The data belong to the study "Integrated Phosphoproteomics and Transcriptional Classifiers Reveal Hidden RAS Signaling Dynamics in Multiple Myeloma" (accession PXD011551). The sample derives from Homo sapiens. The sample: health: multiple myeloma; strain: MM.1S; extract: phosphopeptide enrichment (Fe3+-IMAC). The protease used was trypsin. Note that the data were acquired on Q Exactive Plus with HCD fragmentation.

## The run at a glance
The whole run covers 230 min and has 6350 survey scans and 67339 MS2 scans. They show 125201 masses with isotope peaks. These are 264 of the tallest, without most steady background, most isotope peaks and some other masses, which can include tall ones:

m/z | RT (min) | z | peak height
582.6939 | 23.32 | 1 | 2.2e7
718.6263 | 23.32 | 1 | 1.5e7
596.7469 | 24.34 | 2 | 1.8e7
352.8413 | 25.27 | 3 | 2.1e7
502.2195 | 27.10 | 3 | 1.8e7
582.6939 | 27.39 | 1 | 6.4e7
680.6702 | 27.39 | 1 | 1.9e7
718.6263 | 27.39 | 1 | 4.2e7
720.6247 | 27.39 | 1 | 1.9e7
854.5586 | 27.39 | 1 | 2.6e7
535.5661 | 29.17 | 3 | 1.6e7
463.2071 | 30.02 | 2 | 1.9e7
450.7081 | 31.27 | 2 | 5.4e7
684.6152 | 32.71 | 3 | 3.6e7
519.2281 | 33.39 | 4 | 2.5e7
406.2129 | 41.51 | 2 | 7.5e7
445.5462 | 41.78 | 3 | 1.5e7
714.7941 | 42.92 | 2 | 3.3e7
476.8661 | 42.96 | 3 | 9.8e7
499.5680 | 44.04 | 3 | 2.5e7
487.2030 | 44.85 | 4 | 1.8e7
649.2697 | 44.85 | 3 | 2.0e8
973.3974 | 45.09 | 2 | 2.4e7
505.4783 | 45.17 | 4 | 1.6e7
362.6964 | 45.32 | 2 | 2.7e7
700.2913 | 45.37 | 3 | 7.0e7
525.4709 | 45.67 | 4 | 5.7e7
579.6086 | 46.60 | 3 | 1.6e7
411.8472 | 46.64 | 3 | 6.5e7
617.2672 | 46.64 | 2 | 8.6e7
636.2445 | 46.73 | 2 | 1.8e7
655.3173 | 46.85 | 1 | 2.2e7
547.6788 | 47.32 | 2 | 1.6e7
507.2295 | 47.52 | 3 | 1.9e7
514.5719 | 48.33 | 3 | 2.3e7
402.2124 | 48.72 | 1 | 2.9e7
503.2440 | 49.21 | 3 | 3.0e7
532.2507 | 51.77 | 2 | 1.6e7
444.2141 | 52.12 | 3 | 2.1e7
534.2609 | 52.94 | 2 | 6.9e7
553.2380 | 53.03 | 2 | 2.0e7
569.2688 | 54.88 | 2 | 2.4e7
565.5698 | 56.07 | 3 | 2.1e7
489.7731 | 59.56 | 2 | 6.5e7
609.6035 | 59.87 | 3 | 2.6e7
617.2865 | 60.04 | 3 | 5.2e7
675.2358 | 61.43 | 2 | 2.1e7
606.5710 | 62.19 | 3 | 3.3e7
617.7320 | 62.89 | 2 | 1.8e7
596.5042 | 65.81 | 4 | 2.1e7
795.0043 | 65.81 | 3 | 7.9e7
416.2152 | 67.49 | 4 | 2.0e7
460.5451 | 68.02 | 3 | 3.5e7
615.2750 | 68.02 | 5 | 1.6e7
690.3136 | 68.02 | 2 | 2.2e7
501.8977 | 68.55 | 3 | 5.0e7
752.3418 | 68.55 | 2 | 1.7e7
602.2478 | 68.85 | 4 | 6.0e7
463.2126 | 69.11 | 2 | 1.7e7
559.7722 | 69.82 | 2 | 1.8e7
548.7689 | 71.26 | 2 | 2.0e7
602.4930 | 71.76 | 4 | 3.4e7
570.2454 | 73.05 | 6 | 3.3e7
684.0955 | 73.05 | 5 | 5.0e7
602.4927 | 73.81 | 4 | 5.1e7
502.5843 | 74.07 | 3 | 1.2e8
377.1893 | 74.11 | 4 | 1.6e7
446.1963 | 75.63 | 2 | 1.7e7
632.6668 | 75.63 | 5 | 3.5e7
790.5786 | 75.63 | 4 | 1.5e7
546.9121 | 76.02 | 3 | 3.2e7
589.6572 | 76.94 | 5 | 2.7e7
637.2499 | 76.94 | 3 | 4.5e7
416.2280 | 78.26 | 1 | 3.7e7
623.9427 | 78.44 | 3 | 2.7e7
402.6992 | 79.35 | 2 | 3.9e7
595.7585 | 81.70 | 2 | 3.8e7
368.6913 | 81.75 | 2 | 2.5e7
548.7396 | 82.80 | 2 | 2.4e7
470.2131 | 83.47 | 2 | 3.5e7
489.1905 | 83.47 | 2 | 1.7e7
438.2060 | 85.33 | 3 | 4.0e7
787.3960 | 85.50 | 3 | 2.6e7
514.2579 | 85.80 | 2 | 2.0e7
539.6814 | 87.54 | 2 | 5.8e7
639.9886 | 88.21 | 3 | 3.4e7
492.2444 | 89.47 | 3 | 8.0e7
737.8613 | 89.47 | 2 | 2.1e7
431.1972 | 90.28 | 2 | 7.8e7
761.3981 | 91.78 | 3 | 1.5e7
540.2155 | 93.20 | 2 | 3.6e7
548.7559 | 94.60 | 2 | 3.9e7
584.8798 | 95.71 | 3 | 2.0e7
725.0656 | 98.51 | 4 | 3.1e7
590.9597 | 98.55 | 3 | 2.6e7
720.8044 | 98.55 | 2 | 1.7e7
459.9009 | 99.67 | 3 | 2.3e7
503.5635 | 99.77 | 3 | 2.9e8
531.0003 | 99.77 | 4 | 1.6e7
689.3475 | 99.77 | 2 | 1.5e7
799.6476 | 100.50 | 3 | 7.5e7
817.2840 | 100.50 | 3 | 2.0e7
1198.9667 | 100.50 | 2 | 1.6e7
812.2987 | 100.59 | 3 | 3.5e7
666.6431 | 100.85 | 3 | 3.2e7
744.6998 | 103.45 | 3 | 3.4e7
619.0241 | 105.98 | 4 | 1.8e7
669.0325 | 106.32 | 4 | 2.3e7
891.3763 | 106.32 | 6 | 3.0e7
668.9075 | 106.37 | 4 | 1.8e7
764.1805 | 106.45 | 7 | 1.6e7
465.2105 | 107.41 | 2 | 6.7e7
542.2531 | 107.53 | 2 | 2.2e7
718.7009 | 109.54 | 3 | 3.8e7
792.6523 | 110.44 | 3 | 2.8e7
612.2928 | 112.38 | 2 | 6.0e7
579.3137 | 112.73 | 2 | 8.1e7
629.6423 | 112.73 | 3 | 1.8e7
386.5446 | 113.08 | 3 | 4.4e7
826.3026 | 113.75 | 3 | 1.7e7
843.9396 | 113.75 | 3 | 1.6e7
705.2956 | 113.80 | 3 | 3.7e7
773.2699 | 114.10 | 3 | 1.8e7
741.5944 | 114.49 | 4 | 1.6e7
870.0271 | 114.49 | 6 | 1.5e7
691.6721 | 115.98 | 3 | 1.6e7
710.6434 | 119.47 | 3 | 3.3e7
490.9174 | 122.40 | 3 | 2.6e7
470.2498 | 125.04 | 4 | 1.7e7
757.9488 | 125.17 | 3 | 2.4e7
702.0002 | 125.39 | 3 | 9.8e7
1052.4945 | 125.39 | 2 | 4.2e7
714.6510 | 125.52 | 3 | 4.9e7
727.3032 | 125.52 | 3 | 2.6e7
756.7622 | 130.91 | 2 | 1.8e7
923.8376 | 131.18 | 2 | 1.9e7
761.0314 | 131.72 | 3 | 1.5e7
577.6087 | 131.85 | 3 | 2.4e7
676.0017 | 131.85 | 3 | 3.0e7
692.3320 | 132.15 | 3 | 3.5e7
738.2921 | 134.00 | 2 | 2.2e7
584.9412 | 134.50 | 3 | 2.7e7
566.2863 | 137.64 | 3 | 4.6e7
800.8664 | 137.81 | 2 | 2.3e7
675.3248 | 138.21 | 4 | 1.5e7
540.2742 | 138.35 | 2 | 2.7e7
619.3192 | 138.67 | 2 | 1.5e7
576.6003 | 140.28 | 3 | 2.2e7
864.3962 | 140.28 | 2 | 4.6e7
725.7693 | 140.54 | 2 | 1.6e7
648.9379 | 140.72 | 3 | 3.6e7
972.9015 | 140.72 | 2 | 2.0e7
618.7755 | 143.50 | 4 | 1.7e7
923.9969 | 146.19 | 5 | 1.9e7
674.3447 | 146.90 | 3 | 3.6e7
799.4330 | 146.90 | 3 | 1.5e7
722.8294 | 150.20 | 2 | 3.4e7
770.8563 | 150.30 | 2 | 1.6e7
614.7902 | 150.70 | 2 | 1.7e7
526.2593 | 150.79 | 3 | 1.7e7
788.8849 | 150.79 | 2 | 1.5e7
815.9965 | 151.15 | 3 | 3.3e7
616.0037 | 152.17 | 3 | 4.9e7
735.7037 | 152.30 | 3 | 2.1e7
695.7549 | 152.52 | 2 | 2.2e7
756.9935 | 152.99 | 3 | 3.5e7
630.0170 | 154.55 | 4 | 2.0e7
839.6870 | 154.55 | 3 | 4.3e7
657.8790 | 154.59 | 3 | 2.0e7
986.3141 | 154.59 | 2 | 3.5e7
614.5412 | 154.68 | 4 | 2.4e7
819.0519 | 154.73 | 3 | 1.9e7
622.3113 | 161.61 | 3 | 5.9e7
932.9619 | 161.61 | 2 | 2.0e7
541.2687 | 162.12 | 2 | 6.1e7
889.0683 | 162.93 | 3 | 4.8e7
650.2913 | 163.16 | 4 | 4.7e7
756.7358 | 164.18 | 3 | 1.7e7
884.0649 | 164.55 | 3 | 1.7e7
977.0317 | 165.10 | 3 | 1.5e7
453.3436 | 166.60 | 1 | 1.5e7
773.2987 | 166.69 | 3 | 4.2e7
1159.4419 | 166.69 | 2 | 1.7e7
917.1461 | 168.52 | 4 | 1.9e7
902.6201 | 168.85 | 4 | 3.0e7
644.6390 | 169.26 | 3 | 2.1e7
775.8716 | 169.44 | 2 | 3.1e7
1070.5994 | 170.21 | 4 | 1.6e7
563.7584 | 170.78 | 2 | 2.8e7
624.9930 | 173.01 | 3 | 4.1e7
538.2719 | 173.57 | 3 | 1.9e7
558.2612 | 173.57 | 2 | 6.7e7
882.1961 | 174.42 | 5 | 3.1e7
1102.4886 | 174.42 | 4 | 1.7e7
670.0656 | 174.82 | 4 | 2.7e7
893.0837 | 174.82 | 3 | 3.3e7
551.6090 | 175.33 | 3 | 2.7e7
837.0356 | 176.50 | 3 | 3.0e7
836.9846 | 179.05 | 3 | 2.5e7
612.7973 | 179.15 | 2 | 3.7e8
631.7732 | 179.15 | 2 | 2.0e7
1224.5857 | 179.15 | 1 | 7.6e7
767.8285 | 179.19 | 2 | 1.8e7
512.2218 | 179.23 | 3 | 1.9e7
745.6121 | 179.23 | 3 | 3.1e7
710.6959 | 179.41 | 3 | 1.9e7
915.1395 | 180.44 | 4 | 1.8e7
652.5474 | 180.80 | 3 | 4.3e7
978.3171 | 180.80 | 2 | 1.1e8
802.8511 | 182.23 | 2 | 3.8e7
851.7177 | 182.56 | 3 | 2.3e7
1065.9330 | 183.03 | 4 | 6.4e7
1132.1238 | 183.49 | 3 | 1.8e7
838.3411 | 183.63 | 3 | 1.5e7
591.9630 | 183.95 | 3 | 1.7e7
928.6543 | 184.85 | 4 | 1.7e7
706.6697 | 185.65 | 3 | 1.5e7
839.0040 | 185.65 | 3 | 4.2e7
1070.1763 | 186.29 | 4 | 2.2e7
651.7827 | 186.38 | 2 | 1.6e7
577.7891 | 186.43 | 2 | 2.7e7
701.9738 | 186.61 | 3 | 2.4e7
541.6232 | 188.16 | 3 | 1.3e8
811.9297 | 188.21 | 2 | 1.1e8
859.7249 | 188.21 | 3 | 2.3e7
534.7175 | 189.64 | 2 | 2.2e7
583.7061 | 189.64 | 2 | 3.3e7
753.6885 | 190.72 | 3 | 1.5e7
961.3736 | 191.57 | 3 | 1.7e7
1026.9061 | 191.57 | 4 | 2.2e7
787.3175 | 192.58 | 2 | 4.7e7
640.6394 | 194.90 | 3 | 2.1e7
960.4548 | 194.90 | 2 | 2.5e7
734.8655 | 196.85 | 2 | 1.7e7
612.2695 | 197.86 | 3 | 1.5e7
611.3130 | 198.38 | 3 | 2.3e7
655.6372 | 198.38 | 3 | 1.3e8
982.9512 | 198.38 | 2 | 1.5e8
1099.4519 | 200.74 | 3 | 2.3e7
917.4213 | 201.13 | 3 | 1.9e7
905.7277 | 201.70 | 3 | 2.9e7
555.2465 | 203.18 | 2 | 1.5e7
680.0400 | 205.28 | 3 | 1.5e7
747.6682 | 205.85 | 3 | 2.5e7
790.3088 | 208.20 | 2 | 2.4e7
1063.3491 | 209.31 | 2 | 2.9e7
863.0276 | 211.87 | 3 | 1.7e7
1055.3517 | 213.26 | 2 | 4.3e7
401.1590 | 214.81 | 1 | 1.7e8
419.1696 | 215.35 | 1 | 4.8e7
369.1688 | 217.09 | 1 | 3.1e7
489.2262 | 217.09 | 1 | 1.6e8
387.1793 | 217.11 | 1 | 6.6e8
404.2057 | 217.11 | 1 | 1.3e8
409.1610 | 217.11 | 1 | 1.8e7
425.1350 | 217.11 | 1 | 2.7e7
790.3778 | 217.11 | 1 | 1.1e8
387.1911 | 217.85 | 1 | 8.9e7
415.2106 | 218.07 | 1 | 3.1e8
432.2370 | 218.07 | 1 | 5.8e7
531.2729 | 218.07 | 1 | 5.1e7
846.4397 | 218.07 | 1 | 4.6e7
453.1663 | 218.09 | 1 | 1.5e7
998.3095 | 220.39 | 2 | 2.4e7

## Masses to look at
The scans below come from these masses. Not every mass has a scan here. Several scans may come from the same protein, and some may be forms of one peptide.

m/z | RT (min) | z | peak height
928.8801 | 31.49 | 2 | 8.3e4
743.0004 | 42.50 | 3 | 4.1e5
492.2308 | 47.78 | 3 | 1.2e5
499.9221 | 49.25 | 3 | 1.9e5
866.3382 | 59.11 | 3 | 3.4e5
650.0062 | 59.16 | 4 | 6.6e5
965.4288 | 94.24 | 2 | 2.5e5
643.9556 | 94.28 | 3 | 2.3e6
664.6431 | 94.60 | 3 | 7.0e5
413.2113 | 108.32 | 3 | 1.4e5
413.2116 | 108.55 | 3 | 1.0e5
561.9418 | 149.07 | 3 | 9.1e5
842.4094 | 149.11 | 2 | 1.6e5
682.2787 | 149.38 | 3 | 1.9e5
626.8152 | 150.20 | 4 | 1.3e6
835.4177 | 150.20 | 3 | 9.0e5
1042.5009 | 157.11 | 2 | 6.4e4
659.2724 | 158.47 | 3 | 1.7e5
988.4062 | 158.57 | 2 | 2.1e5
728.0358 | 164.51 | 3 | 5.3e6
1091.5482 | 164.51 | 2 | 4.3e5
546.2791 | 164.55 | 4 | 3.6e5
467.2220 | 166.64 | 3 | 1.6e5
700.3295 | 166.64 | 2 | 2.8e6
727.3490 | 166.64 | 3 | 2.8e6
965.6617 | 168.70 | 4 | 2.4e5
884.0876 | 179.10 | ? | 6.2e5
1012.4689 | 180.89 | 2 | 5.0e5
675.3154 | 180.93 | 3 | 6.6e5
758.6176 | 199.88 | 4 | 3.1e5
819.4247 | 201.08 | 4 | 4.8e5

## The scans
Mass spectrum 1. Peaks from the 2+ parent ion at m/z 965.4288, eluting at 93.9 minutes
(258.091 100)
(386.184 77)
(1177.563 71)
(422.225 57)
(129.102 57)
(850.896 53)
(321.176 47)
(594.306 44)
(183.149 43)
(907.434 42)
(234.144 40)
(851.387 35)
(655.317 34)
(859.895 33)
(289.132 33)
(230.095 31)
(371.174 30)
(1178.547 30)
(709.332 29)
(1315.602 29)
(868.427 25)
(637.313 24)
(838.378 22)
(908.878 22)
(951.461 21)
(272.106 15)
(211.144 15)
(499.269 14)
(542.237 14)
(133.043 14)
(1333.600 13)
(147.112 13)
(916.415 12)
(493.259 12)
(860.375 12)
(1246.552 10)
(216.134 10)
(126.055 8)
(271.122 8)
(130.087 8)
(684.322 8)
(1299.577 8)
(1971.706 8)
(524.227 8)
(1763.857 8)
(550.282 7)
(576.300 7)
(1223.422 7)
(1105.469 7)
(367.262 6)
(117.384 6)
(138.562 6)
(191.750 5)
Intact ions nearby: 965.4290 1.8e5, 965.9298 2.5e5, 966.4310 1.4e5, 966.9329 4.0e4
Likeliest peptide: IPC[Carbamidomethyl]KSS[Phospho]PELEDTATSSK (favoured); alternatively IPC[Carbamidomethyl]KS[Phospho]SPELEDTATSSK (outside chance)
Localization is not certain.
Ions assigned, assuming the first: 129.102 y1-H2O, 130.087 y1-NH3, 133.043 imm. C(cam), 147.112 y1, 183.149 a2, 211.144 b2, 216.134 y2-H2O, 230.095 int(PC[Carbamidomethyl]-CO), 234.144 y2, 258.091 int(PC[Carbamidomethyl]), 289.132 int(C[Carbamidomethyl]K), 321.176 y3, 371.174 b3, 386.184 int(PC[Carbamidomethyl]K), 422.225 y4, 493.259 y5, 499.269 b4, 576.300 y6-H2O, 594.306 y6, 655.317 b6-H3PO4, 709.332 y7, 838.378 y8, 859.895 y16-H3PO4^2+, 908.878 y16^2+, 951.461 y9, 1177.563 y11, 1333.600 y13-H3PO4

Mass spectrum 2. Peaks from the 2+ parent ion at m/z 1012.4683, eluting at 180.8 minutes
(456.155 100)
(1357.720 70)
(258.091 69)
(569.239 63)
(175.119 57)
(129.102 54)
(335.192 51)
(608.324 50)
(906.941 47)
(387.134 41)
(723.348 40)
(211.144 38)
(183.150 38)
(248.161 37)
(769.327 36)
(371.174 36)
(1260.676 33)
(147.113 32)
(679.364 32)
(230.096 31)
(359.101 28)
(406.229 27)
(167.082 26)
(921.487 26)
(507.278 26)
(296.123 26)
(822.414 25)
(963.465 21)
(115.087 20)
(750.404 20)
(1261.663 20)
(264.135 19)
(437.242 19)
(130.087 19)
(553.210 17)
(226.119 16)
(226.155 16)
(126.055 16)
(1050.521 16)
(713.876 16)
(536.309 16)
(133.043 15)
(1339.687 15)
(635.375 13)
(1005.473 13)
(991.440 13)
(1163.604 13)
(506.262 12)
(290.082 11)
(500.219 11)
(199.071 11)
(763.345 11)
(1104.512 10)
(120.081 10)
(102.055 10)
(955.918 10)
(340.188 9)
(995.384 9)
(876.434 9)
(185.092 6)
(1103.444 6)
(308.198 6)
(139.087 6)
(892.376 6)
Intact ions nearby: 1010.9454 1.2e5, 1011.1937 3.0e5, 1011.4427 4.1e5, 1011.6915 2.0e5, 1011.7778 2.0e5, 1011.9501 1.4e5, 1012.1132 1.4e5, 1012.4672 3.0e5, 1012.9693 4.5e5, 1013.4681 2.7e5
Likeliest peptide: IPC[Carbamidomethyl]ES[Phospho]PPLEVVDTTASTK (secure)
Ions assigned: 102.055 imm. E, 129.102 y1-H2O, 130.087 y1-NH3, 133.043 imm. C(cam), 147.113 y1, 183.150 a2, 211.144 b2, 230.096 int(PC[Carbamidomethyl]-CO), 248.161 y2, 258.091 int(PC[Carbamidomethyl]), 290.082 int(C[Carbamidomethyl]E), 308.198 int(PPL), 335.192 y3, 340.188 int(PLE), 371.174 b3, 387.134 int(PC[Carbamidomethyl]E), 406.229 y4, 437.242 int(PPLE), 500.219 b4, 507.278 y5, 536.309 int(PPLEV), 569.239 b5-H3PO4, 608.324 y6, 635.375 int(PPLEVV), 679.364 y13^2+, 713.876 y14-H3PO4^2+, 723.348 y7, 763.345 b7-H3PO4, 822.414 y8, 876.434 b8-H3PO4, 906.941 y17-H3PO4^2+, 921.487 y9, 955.918 y17^2+, 963.465 prec-H3PO4^2+, 1005.473 b9-H3PO4, 1050.521 y10, 1103.444 b9, 1163.604 y11, 1260.676 y12, 1357.720 y13

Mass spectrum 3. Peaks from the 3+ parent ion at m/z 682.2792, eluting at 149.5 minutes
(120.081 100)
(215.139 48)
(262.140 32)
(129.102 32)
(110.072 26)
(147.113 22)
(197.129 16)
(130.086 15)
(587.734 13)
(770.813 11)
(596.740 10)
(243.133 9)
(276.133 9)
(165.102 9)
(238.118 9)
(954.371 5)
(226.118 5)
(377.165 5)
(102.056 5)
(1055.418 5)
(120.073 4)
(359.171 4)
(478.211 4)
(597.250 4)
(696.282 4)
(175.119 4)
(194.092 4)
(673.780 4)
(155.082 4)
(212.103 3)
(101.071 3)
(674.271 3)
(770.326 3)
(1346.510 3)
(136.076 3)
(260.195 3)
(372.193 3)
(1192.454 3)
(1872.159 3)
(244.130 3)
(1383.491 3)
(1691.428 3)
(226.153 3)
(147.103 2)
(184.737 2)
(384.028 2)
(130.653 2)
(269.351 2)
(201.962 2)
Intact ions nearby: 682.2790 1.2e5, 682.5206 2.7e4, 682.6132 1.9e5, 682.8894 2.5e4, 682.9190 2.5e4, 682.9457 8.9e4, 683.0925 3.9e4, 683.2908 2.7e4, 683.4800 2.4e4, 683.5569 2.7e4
Likeliest peptide: ELFQT[Phospho]PGHTEESMTDDK (secure)
Ions assigned: 101.071 imm. Q, 102.056 a1, 110.072 imm. H, 120.081 imm. F, 129.102 y1-H2O, 130.086 y1-NH3, 147.113 y1, 155.082 int(PG), 215.139 a2, 243.133 b2, 244.130 y2-H2O, 262.140 y2, 276.133 int(FQ), 372.193 b3-H2O, 377.165 y3, 478.211 y4, 587.734 y10-H2O^2+, 596.740 y10^2+, 673.780 y12^2+, 696.282 y6, 954.371 y8, 1055.418 y9

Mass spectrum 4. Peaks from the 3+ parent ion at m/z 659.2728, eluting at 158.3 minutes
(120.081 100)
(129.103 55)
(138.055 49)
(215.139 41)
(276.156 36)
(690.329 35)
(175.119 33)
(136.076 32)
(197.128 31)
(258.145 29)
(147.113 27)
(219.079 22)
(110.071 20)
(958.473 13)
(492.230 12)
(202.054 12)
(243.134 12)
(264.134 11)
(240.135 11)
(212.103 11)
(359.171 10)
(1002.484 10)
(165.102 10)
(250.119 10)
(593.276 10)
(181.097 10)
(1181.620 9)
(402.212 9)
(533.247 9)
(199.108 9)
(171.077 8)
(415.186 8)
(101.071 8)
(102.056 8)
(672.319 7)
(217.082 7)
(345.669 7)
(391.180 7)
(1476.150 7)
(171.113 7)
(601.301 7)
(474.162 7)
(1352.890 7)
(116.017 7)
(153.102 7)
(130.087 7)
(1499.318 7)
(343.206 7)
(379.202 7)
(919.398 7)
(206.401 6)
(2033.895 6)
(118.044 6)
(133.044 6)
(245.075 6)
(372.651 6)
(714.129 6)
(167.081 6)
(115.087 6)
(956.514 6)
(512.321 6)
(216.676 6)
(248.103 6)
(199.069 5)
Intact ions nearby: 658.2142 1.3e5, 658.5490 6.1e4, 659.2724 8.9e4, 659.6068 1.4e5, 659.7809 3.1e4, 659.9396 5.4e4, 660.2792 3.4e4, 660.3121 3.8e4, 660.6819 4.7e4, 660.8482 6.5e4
Likeliest peptide: ELFQT[Phospho]PC[Carbamidomethyl]TDNPTTDEK (probable); alternatively ELFQTPC[Carbamidomethyl]T[Phospho]DNPTTDEK (outside chance)
Localization is not certain.
Ions assigned, assuming the first: 101.071 imm. Q, 102.056 a1, 120.081 imm. F, 129.103 y1-H2O, 130.087 y1-NH3, 133.044 imm. C(cam), 147.113 y1, 215.139 a2, 243.134 b2, 258.145 y2-H2O, 276.156 y2, 345.669 y6^2+, 391.180 y3, 474.162 int(PC[Carbamidomethyl]TD), 492.230 y4, 593.276 y5, 601.301 b5-H3PO4, 672.319 y6-H2O, 690.329 y6, 919.398 y8

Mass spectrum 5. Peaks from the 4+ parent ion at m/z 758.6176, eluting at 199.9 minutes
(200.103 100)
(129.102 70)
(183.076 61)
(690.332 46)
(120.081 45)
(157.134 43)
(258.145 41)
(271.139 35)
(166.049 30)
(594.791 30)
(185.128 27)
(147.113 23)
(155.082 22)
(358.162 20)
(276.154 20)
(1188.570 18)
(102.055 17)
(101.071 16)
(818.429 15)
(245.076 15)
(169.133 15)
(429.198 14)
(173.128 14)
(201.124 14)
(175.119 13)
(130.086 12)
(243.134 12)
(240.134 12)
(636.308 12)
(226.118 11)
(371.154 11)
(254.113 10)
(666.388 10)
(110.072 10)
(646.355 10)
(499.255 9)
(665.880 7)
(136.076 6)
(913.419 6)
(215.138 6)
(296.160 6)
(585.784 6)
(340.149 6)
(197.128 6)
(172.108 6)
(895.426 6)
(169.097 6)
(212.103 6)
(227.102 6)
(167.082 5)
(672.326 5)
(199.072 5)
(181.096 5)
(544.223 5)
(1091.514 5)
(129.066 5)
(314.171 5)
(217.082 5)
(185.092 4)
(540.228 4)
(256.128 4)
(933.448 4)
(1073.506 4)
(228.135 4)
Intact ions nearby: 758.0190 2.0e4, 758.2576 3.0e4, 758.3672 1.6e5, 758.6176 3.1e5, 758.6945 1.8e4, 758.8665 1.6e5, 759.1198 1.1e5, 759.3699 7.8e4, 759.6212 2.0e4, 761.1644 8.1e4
Likeliest peptide: AQALEDLAGFKELFQT[Phospho]PGTDKPTTDEK at M+1 (probable)
Ions assigned: 101.071 imm. Q, 102.055 imm. E, 120.081 imm. F, 129.066 int(AG), 129.102 y1-H2O, 130.086 y1-NH3, 147.113 y1, 155.082 int(PG), 157.134 int(AL-CO), 172.108 a2, 183.076 b2-NH3, 185.128 int(AL), 199.072 int(TD-H2O), 200.103 b2, 215.138 int(LE-CO), 217.082 int(TD), 243.134 int(LE), 245.076 int(ED), 254.113 b3-NH3, 256.128 int(PGT), 258.145 y2-H2O, 271.139 b3, 276.154 y2, 296.160 int(ALE-H2O), 314.171 int(ALE), 340.149 int(LED-H2O), 358.162 int(LED), 371.154 int(PGTD), 429.198 int(ALED), 544.223 int(PTTDE), 585.784 y11-H2O^2+, 594.791 y11^2+, 636.308 y12-H3PO4^2+, 672.326 y17^3+, 690.332 y6, 818.429 y7, 913.419 b16-NH3^2+, 933.448 y8, 1073.506 y10-H2O, 1091.514 y10, 1188.570 y11

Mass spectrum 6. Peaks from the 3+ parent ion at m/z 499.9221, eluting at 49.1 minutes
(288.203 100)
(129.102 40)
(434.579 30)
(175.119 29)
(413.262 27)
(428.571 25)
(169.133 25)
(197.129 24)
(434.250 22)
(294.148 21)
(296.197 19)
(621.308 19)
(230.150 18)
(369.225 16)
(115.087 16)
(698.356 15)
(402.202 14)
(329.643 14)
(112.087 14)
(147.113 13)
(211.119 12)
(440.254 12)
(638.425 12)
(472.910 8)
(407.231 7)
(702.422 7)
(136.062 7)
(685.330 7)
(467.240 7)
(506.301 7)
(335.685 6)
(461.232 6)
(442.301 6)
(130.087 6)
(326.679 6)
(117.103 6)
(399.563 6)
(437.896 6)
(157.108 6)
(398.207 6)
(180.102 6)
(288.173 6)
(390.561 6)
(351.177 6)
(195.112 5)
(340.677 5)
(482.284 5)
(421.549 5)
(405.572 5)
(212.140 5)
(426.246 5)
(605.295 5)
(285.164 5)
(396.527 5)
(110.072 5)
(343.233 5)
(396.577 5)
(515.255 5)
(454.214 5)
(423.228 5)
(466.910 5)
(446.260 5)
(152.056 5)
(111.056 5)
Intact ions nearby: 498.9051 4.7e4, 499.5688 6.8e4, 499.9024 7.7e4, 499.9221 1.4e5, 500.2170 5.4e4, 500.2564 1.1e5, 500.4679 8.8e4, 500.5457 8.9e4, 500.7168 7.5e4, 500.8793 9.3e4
Likeliest peptide: ARGKSS[Phospho]EPVVIM[Oxidation]K (uncertain); alternatively ARGKS[Phospho]SEPVVIM[Oxidation]K (uncertain)
Localization is not certain.
Ions assigned, assuming the first: 112.087 imm. R-NH3, 129.102 y1-H2O, 130.087 y1-NH3, 147.113 y1, 211.119 b2-NH3, 230.150 y2-CH4SO, 285.164 b3, 294.148 y2, 343.233 y3-CH4SO, 398.207 b8-H3PO4^2+, 407.231 y3, 413.262 b4, 442.301 y4-CH4SO, 482.284 b5-H2O, 506.301 y4, 638.425 y6-CH4SO, 698.356 b7-H3PO4, 702.422 y6

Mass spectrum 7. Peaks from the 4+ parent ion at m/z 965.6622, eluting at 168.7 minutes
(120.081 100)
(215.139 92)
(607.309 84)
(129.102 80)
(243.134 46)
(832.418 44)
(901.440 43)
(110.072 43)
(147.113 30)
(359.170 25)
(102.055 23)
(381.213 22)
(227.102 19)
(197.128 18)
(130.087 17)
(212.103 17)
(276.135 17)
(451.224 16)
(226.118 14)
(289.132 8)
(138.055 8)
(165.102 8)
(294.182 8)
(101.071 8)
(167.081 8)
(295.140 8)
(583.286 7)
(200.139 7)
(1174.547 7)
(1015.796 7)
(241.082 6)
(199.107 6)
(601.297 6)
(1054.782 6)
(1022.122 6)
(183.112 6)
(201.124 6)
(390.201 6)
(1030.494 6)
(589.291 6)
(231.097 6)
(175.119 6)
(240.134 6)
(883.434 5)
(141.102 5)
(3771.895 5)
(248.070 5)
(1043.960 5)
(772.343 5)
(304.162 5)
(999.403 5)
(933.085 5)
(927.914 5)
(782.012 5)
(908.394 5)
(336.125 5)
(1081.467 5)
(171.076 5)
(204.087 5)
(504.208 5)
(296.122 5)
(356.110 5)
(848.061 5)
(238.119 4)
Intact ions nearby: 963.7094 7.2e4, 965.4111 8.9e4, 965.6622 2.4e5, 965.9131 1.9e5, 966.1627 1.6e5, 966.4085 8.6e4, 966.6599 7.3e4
Likeliest peptide: ELFQT[Phospho]PGHTEESM[Oxidation]TDDKITEVSC[Carbamidomethyl]KS[Phospho]PQPESFK at M+1 (uncertain); alternatively ELFQTPGHTEES[Phospho]M[Oxidation]TDDKITEVSC[Carbamidomethyl]KS[Phospho]PQPESFK at M+1 (outside chance); alternatively ELFQTPGHTEESM[Oxidation]TDDKITEVS[Phospho]C[Carbamidomethyl]KS[Phospho]PQPESFK at M+1 (outside chance); alternatively ELFQTPGHT[Phospho]EESM[Oxidation]TDDKITEVSC[Carbamidomethyl]KS[Phospho]PQPESFK at M+1 (outside chance)
Localization is not certain.
Ions assigned, assuming the first: 101.071 imm. Q, 102.055 a1, 110.072 imm. H, 120.081 imm. F, 129.102 y1-H2O, 130.087 y1-NH3, 147.113 y1, 199.107 int(PE-CO), 215.139 a2, 226.118 int(PQ), 227.102 int(PE), 231.097 int(TE), 243.134 b2, 248.070 int(SC[Carbamidomethyl]), 276.135 int(FQ), 289.132 int(C[Carbamidomethyl]K), 294.182 y2, 304.162 y5^2+, 336.125 int(SM[Oxidation]T), 381.213 y3, 390.201 b3, 451.224 y8-H3PO4^2+, 589.291 y5-H2O, 601.297 b5-H3PO4, 607.309 y5, 832.418 y7, 901.440 y8-H3PO4

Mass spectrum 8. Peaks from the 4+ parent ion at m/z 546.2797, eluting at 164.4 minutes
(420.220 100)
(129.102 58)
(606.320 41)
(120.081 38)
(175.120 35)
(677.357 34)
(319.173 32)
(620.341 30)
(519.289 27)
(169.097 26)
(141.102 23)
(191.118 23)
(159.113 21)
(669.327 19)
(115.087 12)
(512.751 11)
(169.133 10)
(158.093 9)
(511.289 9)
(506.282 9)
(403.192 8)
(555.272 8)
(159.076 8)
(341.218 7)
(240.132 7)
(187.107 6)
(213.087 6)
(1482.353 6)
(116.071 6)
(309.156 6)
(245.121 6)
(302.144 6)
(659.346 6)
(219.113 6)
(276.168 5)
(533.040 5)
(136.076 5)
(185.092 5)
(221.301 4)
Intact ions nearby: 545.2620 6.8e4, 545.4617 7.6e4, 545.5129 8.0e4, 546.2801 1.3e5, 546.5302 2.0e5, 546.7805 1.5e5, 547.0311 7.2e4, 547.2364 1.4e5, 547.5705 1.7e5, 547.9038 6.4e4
Likeliest peptide: AFKES[Phospho]PKQILDPAASVTGSR (probable)
Ions assigned: 120.081 imm. F, 141.102 int(PA-CO), 158.093 y1-NH3, 159.076 int(AS), 159.113 int(SV-CO), 169.097 int(PA), 175.120 y1, 185.092 int(DP-CO), 187.107 int(SV), 191.118 a2, 213.087 int(DP), 219.113 b2, 240.132 int(PAA), 245.121 y2-NH3, 276.168 int(FK), 302.144 y3-NH3, 319.173 y3, 403.192 y4-NH3, 420.220 y4, 506.282 b9-H3PO4^2+, 519.289 y5, 555.272 b9^2+, 606.320 y6, 620.341 b11-H3PO4^2+, 659.346 y7-H2O, 669.327 b11^2+, 677.357 y7

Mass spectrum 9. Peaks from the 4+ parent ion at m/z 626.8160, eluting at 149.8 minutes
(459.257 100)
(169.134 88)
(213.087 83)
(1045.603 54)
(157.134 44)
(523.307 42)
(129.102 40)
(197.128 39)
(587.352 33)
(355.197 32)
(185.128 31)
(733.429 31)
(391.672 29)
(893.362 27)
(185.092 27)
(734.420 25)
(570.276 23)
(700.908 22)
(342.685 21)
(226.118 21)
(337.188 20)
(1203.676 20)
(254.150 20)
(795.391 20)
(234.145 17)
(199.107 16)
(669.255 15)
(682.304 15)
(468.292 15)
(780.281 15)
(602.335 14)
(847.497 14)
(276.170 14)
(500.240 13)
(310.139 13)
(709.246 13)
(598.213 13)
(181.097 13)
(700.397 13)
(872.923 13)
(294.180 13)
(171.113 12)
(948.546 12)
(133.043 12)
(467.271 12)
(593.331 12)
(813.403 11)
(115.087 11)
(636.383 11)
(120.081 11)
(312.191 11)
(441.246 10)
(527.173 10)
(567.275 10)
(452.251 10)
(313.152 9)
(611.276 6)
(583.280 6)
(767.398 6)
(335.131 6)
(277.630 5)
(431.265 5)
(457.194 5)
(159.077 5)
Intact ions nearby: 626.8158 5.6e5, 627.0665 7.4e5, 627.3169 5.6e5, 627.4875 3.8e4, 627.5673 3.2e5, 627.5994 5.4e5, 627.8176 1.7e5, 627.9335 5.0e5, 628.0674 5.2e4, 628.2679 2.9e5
Likeliest peptide: IAC[Carbamidomethyl]RS[Phospho]PQPDPVGTPTIFKPQSK (secure)
Ions assigned: 120.081 imm. F, 129.102 y1-H2O, 133.043 imm. C(cam), 157.134 a2, 159.077 int(GT), 169.134 int(PV-CO), 171.113 int(TP-CO), 181.097 int(TP-H2O), 185.092 int(PD-CO), 185.128 b2, 197.128 int(PV), 199.107 int(TP), 213.087 int(PD), 226.118 int(PQ), 234.145 y2, 254.150 int(PVG), 276.170 int(FK), 294.180 y5^2+, 310.139 int(PDP), 312.191 int(PTI), 313.152 int(PQS), 355.197 int(PVGT), 441.246 y4-H2O, 452.251 int(PVGTP), 459.257 y4, 467.271 y13^3+, 523.307 y9^2+, 567.275 int(PDPVGT), 570.276 b5-H3PO4, 587.352 y5, 593.331 y11-H2O^2+, 602.335 y11^2+, 700.397 y13^2+, 734.420 y6, 795.391 b7-H3PO4, 847.497 y7, 893.362 b7, 948.546 y8, 1045.603 y9, 1203.676 y11

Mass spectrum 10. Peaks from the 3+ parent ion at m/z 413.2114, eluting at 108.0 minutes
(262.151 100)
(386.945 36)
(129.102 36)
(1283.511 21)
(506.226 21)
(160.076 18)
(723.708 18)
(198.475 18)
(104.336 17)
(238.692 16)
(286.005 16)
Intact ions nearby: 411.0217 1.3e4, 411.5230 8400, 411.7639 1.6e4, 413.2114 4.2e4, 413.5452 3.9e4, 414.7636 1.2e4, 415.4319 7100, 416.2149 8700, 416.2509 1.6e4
Likeliest peptide: KLS[Phospho]PIIEDSR (uncertain)
Ions assigned: 262.151 y2, 506.226 y4

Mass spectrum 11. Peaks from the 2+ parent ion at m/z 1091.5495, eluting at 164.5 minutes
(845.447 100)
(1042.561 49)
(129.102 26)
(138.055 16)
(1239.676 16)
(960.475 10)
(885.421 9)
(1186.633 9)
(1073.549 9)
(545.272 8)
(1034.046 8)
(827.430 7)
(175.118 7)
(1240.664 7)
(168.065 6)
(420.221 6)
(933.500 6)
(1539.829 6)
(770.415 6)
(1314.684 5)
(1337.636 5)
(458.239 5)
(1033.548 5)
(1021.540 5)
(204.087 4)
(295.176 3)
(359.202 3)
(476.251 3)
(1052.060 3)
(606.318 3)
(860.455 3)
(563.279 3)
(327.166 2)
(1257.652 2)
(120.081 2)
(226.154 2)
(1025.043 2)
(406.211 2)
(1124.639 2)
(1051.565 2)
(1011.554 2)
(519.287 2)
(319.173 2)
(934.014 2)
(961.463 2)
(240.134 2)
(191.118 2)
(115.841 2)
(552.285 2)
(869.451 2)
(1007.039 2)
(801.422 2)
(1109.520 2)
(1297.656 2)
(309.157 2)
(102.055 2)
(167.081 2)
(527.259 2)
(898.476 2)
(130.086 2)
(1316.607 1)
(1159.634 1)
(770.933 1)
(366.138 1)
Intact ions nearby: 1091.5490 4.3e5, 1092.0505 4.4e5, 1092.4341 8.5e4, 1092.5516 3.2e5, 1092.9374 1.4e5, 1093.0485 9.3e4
Same neutral mass as scan 8, at another charge and at about the same time. The peaks in common include scan 8's y1, y3, y4, y5 and y6.
Likeliest peptide: AFKES[Phospho]PKQILDPAASVTGSR (secure)
Ions assigned: 102.055 imm. E, 120.081 imm. F, 175.118 y1, 191.118 a2, 226.154 int(PK), 240.134 int(PAA), 319.173 y3, 327.166 int(PAAS), 420.221 y4, 458.239 b4-H2O, 476.251 b4, 519.287 y5, 545.272 b5-H3PO4, 606.318 y6, 770.415 y15^2+, 827.430 y9-H2O, 845.447 y9, 869.451 y17-H3PO4^2+, 898.476 b8-H3PO4, 933.500 y18-H3PO4^2+, 960.475 y10, 1007.039 y19-H3PO4^2+, 1011.554 b9-H3PO4, 1042.561 prec-H3PO4^2+, 1073.549 y11, 1109.520 b9, 1124.639 b10-H3PO4, 1186.633 y12, 1239.676 b11-H3PO4, 1297.656 y13-NH3, 1314.684 y13, 1337.636 b11, 1539.829 y15

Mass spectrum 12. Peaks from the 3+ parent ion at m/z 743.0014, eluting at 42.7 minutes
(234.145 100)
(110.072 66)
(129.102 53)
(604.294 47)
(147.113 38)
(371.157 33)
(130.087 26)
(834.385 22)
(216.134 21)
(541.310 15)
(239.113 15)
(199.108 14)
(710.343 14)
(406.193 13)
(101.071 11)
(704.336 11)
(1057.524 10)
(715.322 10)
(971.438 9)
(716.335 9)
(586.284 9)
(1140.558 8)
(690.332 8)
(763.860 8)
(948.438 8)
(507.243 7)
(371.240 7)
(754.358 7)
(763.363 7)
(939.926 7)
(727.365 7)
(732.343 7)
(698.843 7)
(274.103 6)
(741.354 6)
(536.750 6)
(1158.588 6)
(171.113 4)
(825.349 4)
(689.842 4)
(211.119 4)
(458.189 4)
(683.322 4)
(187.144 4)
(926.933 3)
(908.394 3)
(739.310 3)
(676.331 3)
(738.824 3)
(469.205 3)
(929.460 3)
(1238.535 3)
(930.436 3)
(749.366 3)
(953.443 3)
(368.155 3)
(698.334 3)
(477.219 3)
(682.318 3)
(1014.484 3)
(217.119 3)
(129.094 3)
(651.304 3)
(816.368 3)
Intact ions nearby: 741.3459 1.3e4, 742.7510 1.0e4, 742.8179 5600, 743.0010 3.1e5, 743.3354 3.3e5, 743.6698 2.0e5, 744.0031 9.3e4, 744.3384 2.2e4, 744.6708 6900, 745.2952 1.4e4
Likeliest peptide: LTRTS[Phospho]GETTQTHTEPTGDSK (favoured); alternatively LTRT[Phospho]SGETTQTHTEPTGDSK (outside chance)
Localization is not certain.
Ions assigned, assuming the first: 101.071 imm. Q, 110.072 imm. H, 129.102 y1-H2O, 130.087 y1-NH3, 147.113 y1, 171.113 int(PT-CO), 187.144 a2, 199.108 int(PT), 211.119 int(TH-CO), 216.134 y2-H2O, 217.119 y2-NH3, 234.145 y2, 239.113 int(TH), 274.103 int(TGD), 368.155 int(HTE), 371.157 int(PTGD), 371.240 b3, 406.193 y4, 458.189 int(PTGDS), 469.205 int(THTE), 477.219 y9-H2O^2+, 507.243 y5, 536.750 y10^2+, 541.310 b5-H3PO4, 586.284 y6-H2O, 604.294 y6, 651.304 y12^2+, 698.843 b13-H3PO4^2+, 710.343 prec-H3PO4^3+, 715.322 y7-H2O, 738.824 b13-H2O^2+, 763.363 b14-H3PO4^2+, 763.860 b14-H3PO4^2+ M+1, 816.368 y8-H2O, 825.349 b7, 834.385 y8, 908.394 b8-H2O, 948.438 b18-H3PO4^2+, 971.438 y9, 1057.524 b10-H3PO4, 1238.535 b11-H2O

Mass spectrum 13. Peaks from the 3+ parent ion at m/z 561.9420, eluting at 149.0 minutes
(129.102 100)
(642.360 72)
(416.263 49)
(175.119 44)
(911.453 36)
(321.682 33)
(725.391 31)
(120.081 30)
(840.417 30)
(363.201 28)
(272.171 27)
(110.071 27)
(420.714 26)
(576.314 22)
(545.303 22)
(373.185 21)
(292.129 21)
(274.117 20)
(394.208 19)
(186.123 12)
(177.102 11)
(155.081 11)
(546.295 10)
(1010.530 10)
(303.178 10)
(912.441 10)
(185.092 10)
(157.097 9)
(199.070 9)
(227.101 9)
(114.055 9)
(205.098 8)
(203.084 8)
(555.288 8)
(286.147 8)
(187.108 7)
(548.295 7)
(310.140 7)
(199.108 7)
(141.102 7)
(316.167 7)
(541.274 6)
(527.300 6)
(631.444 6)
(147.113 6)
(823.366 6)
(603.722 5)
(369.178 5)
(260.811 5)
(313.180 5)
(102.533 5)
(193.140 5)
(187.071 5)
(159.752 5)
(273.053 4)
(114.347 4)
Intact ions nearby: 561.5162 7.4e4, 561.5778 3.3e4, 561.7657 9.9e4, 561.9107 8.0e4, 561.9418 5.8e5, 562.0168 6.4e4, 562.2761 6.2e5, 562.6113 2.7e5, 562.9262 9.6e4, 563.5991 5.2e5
Likeliest peptide: GKGFSVVADT[Phospho]PELQR (secure)
Ions assigned: 120.081 imm. F, 175.119 y1, 177.102 int(GF-CO), 186.123 b2, 187.071 int(AD), 187.108 int(SV), 199.108 int(PE-CO), 205.098 int(GF), 227.101 int(PE), 274.117 int(GFS-H2O), 286.147 y2-NH3, 292.129 int(GFS), 303.178 y2, 321.682 y5^2+, 363.201 y6-H3PO4^2+, 373.185 b4-NH3, 416.263 y3, 420.714 y7-H3PO4^2+, 527.300 y4-H2O, 545.303 y4, 576.314 b6, 642.360 y5, 725.391 y6-H3PO4, 823.366 y6, 840.417 y7-H3PO4, 911.453 y8-H3PO4, 1010.530 y9-H3PO4

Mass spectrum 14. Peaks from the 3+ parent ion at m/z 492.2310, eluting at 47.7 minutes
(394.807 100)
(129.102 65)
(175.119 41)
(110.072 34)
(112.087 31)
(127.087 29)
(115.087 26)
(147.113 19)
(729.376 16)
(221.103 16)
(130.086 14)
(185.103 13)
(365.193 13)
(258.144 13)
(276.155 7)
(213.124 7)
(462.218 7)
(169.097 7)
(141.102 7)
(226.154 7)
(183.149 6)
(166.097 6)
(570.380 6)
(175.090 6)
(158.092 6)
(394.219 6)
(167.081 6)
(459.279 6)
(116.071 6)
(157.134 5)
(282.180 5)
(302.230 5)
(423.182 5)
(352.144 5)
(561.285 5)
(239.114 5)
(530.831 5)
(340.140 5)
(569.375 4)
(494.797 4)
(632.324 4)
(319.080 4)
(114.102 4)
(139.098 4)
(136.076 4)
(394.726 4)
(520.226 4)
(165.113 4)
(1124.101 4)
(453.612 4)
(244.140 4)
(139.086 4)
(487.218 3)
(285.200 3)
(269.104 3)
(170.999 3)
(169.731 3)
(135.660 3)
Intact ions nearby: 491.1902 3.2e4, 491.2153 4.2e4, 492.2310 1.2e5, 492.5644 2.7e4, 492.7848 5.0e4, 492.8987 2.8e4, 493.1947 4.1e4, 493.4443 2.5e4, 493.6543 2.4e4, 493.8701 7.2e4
Likeliest peptide: AMHT[Phospho]PKPAVGEEK (secure)
Ions assigned: 110.072 imm. H, 129.102 y1-H2O, 130.086 y1-NH3, 147.113 y1, 175.090 a2, 258.144 y2-H2O, 276.155 y2, 340.140 b3, 365.193 y7^2+, 423.182 b4-H3PO4, 462.218 y4, 561.285 y5, 632.324 y6, 729.376 y7

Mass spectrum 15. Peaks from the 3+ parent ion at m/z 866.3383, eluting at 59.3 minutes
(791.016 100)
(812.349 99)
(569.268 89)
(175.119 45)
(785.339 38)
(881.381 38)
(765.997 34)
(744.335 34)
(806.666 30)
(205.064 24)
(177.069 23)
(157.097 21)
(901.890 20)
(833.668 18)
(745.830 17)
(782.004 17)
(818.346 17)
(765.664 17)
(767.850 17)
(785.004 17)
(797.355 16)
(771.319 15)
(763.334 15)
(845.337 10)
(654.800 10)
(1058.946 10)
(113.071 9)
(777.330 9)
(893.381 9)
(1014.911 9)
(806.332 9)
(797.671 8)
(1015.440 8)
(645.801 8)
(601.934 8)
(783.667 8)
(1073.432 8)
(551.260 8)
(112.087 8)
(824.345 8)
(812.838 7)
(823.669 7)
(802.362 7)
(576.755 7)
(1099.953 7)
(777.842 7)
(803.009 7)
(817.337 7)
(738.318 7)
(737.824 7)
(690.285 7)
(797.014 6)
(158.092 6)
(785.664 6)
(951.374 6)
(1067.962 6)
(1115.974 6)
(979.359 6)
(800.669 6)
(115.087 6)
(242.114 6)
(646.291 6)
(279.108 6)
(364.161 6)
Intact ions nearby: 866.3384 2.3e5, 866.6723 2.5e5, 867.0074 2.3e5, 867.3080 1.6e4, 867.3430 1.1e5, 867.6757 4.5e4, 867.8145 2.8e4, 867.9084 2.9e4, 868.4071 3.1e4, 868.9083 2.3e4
Likeliest peptide: M[Oxidation]GPSGGEGM[Oxidation]EPERRDS[Phospho]QDGSSYR (probable)
Ions assigned: 112.087 imm. R-NH3, 158.092 y1-NH3, 175.119 y1, 177.069 a2, 205.064 b2, 242.114 int(GPS), 551.260 y5-H2O, 569.268 y5, 576.755 y10-H3PO4^2+, 654.800 y11-H3PO4^2+, 767.850 y13-H3PO4^2+, 812.349 y7, 833.668 prec-H3PO4^3+, 881.381 y14^2+, 979.359 y8

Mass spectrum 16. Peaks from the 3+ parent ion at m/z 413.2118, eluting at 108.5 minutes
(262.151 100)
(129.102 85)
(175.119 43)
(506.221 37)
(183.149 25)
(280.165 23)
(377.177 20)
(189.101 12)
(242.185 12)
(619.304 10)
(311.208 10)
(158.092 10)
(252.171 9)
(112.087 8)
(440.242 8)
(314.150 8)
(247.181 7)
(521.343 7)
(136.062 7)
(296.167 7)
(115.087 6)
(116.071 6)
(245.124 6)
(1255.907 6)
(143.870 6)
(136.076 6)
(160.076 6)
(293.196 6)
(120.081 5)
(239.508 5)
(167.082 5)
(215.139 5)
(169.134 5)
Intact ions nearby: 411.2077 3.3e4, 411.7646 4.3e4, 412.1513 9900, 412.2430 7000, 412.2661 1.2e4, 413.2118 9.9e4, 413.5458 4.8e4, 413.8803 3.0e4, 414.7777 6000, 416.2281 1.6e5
Likeliest peptide: KLS[Phospho]PIIEDSR (secure)
Ions assigned: 112.087 imm. R-NH3, 158.092 y1-NH3, 175.119 y1, 242.185 b2, 245.124 y2-NH3, 262.151 y2, 311.208 b3-H3PO4, 377.177 y3, 506.221 y4, 521.343 b5-H3PO4, 619.304 y5

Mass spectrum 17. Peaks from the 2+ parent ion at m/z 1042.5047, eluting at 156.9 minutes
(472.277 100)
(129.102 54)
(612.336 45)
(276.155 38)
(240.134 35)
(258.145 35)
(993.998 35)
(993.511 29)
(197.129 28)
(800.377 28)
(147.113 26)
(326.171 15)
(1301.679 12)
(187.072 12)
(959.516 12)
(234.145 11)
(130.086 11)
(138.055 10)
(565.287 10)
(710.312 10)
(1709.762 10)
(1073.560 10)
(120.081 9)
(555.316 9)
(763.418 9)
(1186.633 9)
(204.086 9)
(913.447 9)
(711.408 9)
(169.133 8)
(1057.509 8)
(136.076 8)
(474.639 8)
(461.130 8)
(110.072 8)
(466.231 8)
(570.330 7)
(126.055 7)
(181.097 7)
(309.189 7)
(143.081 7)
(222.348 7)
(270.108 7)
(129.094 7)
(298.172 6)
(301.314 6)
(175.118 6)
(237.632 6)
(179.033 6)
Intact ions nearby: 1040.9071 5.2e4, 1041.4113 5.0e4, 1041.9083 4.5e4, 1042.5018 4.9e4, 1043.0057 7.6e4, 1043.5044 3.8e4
Likeliest peptide: AAVGEEKDINTFVGT[Phospho]PVEK (secure)
Ions assigned: 120.081 imm. F, 129.102 y1-H2O, 130.086 y1-NH3, 143.081 b2, 147.113 y1, 169.133 int(PV-CO), 187.072 int(GE), 197.129 int(PV), 258.145 y2-H2O, 276.155 y2, 326.171 int(PVE), 472.277 y4, 555.316 y5-H3PO4, 612.336 y6-H3PO4, 710.312 y6, 711.408 y7-H3PO4, 800.377 b8, 959.516 y9-H3PO4, 993.511 prec-H3PO4^2+, 1073.560 y10-H3PO4, 1301.679 y12-H3PO4, 1709.762 b16

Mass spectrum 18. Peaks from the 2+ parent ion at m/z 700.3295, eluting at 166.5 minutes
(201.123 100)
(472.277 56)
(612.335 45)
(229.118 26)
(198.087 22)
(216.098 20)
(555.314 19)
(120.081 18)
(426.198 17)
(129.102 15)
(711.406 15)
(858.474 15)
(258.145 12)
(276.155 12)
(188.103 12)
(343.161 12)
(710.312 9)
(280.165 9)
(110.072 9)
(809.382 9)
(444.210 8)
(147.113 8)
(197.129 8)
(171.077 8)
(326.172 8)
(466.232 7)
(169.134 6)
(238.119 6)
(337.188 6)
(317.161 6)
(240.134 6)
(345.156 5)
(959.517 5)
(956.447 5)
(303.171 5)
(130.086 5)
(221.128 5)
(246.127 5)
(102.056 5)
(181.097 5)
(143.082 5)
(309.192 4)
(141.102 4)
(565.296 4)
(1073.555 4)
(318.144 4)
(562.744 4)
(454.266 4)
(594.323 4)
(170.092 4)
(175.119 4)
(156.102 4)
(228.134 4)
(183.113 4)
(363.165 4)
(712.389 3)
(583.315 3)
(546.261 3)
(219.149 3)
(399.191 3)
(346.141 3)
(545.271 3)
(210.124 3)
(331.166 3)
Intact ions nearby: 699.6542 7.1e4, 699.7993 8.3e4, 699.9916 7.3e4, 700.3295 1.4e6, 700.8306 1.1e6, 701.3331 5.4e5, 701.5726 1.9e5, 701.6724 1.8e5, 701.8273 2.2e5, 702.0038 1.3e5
Against scan 17, the neutral mass is about 684.35 Da lighter. Recurring here: that scan's y1, y2, y4 and y6.
Likeliest peptide: DINTFVGT[Phospho]PVEK (secure)
Ions assigned: 102.056 imm. E, 120.081 imm. F, 129.102 y1-H2O, 130.086 y1-NH3, 147.113 y1, 169.134 int(PV-CO), 188.103 int(NT-CO), 197.129 int(PV), 198.087 int(NT-H2O), 201.123 a2, 216.098 int(NT), 228.134 int(IN), 229.118 b2, 258.145 y2-H2O, 276.155 y2, 326.172 int(PVE), 343.161 b3, 345.156 int(NTF-H2O), 363.165 int(NTF), 426.198 b4-H2O, 444.210 b4, 454.266 y4-H2O, 472.277 y4, 555.314 y5-H3PO4, 612.335 y6-H3PO4, 710.312 y6, 711.406 y7-H3PO4, 809.382 y7, 858.474 y8-H3PO4, 956.447 y8, 959.517 y9-H3PO4, 1073.555 y10-H3PO4

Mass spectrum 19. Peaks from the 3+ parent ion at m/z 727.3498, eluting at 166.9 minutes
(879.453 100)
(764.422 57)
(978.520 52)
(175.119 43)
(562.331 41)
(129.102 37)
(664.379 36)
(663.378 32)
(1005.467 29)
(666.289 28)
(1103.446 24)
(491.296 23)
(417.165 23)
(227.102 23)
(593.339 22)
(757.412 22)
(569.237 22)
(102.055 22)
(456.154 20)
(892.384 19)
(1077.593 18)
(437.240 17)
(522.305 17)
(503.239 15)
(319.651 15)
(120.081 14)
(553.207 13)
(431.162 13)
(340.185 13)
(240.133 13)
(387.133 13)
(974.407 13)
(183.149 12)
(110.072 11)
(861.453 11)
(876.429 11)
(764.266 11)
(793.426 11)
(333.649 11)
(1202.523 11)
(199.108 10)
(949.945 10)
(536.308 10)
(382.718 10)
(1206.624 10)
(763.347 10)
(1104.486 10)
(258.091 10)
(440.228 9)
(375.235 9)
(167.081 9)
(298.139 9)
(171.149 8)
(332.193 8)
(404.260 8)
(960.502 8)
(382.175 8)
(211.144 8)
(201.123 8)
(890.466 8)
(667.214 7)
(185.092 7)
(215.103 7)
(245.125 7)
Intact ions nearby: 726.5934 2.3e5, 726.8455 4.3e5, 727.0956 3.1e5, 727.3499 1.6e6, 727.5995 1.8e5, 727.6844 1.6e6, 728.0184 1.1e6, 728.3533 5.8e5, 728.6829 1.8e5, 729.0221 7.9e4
Relative to scan 2, the neutral mass is about 156.11 Da heavier. Recurring here: that scan's b2 and b9. Moved by the same mass: that scan's y2 to 404.260 (y3 here), y3 to 491.296 (y4 here), y4 to 562.331 (y5 here), y5 to 663.378 (y6 here), y6 to 764.422 (y7 here).
Likeliest peptide: IPC[Carbamidomethyl]ES[Phospho]PPLEVVDTTASTKR (probable)
Ions assigned: 102.055 imm. E, 175.119 y1, 183.149 a2, 211.144 b2, 215.103 int(VD), 258.091 int(PC[Carbamidomethyl]), 332.193 y6^2+, 340.185 int(PLE), 382.718 y7^2+, 387.133 int(PC[Carbamidomethyl]E), 404.260 y3, 437.240 int(PPLE), 440.228 y8^2+, 491.296 y4, 536.308 int(PPLEV), 562.331 y5, 569.237 b5-H3PO4, 663.378 y6, 666.289 b6-H3PO4, 667.214 b5, 757.412 y14^2+, 763.347 b7-H3PO4, 764.266 b6, 764.422 y7, 861.453 y8-H2O, 876.429 b8-H3PO4, 879.453 y8, 960.502 y9-H2O, 974.407 b8, 978.520 y9, 1005.467 b9-H3PO4, 1077.593 y10, 1103.446 b9, 1202.523 b10, 1206.624 y11

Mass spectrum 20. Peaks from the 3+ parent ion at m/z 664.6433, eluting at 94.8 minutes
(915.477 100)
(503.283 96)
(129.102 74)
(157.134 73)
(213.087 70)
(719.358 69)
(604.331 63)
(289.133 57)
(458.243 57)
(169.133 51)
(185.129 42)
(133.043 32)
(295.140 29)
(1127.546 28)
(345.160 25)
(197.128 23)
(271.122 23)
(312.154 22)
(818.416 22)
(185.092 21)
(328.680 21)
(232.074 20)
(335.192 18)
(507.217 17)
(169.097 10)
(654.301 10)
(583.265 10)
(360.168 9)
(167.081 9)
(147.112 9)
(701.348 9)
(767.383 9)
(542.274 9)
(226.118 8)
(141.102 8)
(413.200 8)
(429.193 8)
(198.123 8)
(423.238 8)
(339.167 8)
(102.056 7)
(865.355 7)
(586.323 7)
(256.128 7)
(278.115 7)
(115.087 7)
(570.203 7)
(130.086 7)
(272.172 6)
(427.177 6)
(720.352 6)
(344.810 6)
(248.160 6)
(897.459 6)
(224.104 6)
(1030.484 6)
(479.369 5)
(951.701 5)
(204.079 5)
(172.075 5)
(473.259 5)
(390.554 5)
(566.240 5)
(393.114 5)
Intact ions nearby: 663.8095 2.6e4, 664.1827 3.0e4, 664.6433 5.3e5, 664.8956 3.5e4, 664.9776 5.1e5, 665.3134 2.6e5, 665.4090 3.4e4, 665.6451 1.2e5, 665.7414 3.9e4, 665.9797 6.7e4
Likeliest peptide: IAC[Carbamidomethyl]KS[Phospho]PQPDPVDTPASTK (secure)
Ions assigned: 129.102 y1-H2O, 130.086 y1-NH3, 133.043 imm. C(cam), 141.102 int(PA-CO), 147.112 y1, 157.134 a2, 169.097 int(PA), 169.133 int(PV-CO), 185.092 int(PD-CO), 185.129 b2, 197.128 int(PV), 198.123 int(PQ-CO), 204.079 int(AC[Carbamidomethyl]-CO), 213.087 int(PD), 226.118 int(PQ), 232.074 int(AC[Carbamidomethyl]), 248.160 y2, 256.128 int(PAS), 289.133 int(C[Carbamidomethyl]K), 312.154 int(DPV), 335.192 y3, 345.160 b3, 360.168 int(AC[Carbamidomethyl]K), 393.114 int(S[Phospho]PQ), 413.200 int(PVDT), 458.243 y9^2+, 473.259 b4, 503.283 y5, 542.274 b5-H3PO4, 586.323 y6-H2O, 604.331 y6, 701.348 y7-H2O, 719.358 y7, 767.383 b7-H3PO4, 818.416 y8, 865.355 b7, 897.459 y9-H2O, 915.477 y9, 1127.546 y11

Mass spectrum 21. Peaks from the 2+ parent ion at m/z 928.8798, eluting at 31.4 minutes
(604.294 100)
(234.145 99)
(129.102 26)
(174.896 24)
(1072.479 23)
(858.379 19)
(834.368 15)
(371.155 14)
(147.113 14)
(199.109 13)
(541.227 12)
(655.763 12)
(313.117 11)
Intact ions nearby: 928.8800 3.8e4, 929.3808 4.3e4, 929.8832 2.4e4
Likeliest peptide: TS[Phospho]GETTQTHTEPTGDSK (outside chance); alternatively TSGET[Phospho]TQTHTEPTGDSK (outside chance); alternatively T[Phospho]SGETTQTHTEPTGDSK (outside chance); alternatively TSGETT[Phospho]QTHTEPTGDSK (outside chance)
Localization is not certain.
Ions assigned, assuming the first: 129.102 y1-H2O, 147.113 y1, 199.109 int(PT), 234.145 y2, 371.155 int(PTGD), 604.294 y6

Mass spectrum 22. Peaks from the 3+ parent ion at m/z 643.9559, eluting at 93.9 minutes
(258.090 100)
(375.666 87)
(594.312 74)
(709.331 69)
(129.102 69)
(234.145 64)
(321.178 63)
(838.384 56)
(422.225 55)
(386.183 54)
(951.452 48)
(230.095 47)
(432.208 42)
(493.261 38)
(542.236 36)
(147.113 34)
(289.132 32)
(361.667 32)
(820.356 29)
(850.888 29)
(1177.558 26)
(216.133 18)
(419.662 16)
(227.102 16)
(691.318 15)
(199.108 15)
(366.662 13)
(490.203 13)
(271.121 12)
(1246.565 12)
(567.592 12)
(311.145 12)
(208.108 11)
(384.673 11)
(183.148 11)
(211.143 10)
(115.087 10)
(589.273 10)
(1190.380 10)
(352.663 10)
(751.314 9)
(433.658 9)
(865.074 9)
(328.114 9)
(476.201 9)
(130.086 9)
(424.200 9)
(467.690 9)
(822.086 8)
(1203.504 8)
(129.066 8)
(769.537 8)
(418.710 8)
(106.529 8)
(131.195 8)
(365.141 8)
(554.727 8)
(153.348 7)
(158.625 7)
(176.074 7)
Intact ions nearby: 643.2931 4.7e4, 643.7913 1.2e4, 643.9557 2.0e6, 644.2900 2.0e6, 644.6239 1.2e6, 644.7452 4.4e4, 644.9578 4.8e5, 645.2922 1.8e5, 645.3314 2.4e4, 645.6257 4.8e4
Likeliest peptide: IPC[Carbamidomethyl]KSS[Phospho]PELEDTATSSK (favoured); alternatively IPC[Carbamidomethyl]KS[Phospho]SPELEDTATSSK (outside chance)
Localization is not certain.
Ions assigned, assuming the first: 129.102 y1-H2O, 130.086 y1-NH3, 147.113 y1, 183.148 a2, 199.108 int(PE-CO), 211.143 b2, 216.133 y2-H2O, 227.102 int(PE), 230.095 int(PC[Carbamidomethyl]-CO), 234.145 y2, 258.090 int(PC[Carbamidomethyl]), 289.132 int(C[Carbamidomethyl]K), 321.178 y3, 386.183 int(PC[Carbamidomethyl]K), 422.225 y4, 490.203 b8^2+, 493.261 y5, 589.273 y11^2+, 594.312 y6, 691.318 y7-H2O, 709.331 y7, 820.356 y8-H2O, 838.384 y8, 951.452 y9, 1177.558 y11, 1203.504 b10-H2O, 1246.565 y12-H3PO4

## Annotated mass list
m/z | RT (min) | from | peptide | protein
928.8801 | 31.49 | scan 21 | TS[Phospho]GETTQTHTEPTGDSK (site uncertain) | MKI67
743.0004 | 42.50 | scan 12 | LTRTS[Phospho]GETTQTHTEPTGDSK (site uncertain) | MKI67
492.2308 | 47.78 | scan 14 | AMHT[Phospho]PKPAVGEEK | MKI67
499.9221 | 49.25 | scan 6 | ARGKSS[Phospho]EPVVIM[Oxidation]K (site uncertain) | MKI67
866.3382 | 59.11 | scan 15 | M[Oxidation]GPSGGEGM[Oxidation]EPERRDS[Phospho]QDGSSYR | LASP1
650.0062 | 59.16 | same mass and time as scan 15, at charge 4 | M[Oxidation]GPSGGEGM[Oxidation]EPERRDS[Phospho]QDGSSYR | LASP1
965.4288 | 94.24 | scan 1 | IPC[Carbamidomethyl]KSS[Phospho]PELEDTATSSK (site uncertain) | MKI67
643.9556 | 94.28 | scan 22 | IPC[Carbamidomethyl]KSS[Phospho]PELEDTATSSK (site uncertain) | MKI67
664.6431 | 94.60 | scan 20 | IAC[Carbamidomethyl]KS[Phospho]PQPDPVDTPASTK | MKI67
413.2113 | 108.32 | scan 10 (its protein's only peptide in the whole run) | KLS[Phospho]PIIEDSR (uncertain) | BUB1B, if the peptide is right (rests on one peptide)
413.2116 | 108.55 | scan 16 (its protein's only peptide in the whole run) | KLS[Phospho]PIIEDSR | BUB1B (rests on one peptide)
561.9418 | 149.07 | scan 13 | GKGFSVVADT[Phospho]PELQR | LASP1
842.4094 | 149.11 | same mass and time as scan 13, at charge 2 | GKGFSVVADT[Phospho]PELQR | LASP1
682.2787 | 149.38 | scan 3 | ELFQT[Phospho]PGHTEESMTDDK | MKI67
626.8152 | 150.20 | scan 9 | IAC[Carbamidomethyl]RS[Phospho]PQPDPVGTPTIFKPQSK | MKI67
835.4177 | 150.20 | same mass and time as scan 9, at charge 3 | IAC[Carbamidomethyl]RS[Phospho]PQPDPVGTPTIFKPQSK | MKI67
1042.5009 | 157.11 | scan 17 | AAVGEEKDINTFVGT[Phospho]PVEK | MKI67
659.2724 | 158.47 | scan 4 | ELFQT[Phospho]PC[Carbamidomethyl]TDNPTTDEK (site uncertain) | MKI67
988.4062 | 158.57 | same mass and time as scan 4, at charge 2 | ELFQT[Phospho]PC[Carbamidomethyl]TDNPTTDEK (site uncertain) | MKI67
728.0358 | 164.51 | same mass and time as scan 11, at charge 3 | AFKES[Phospho]PKQILDPAASVTGSR | MKI67
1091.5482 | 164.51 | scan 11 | AFKES[Phospho]PKQILDPAASVTGSR | MKI67
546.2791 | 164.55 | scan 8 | AFKES[Phospho]PKQILDPAASVTGSR | MKI67
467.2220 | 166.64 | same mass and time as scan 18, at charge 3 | DINTFVGT[Phospho]PVEK | MKI67
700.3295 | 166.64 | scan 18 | DINTFVGT[Phospho]PVEK | MKI67
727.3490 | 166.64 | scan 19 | IPC[Carbamidomethyl]ES[Phospho]PPLEVVDTTASTKR | MKI67
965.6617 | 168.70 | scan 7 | ELFQT[Phospho]PGHTEESM[Oxidation]TDDKITEVSC[Carbamidomethyl]KS[Phospho]PQPESFK at M+1 (uncertain) | MKI67, if the peptide is right
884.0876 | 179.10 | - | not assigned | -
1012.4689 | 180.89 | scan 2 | IPC[Carbamidomethyl]ES[Phospho]PPLEVVDTTASTK | MKI67
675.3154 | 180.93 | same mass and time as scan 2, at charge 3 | IPC[Carbamidomethyl]ES[Phospho]PPLEVVDTTASTK | MKI67
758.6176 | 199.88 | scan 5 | AQALEDLAGFKELFQT[Phospho]PGTDKPTTDEK at M+1 | MKI67
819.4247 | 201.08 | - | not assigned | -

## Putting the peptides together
- Scans 1, 2, 3, 4, 5, 6, 8, 9, 11, 12, 14, 17, 18, 19, 20, 21 and 22: 15 peptides of Proliferation marker protein Ki-67 (MKI67, P46013). These scans cover residues 1781-1793, 1837-1852, 1909-1927, 1959-1975, 2219-2240, 2310-2336, 2340-2357, 2501-2520, 2524-2543, 2704-2722, 2823-2839 and 3037-3049 of its 3256 residues. Scan 7 may belong here too.
- Scans 13 and 15: 2 peptides of LIM and SH3 domain protein 1 (LASP1, Q14847). These scans cover residues 95-109 and 131-153 of its 261 residues.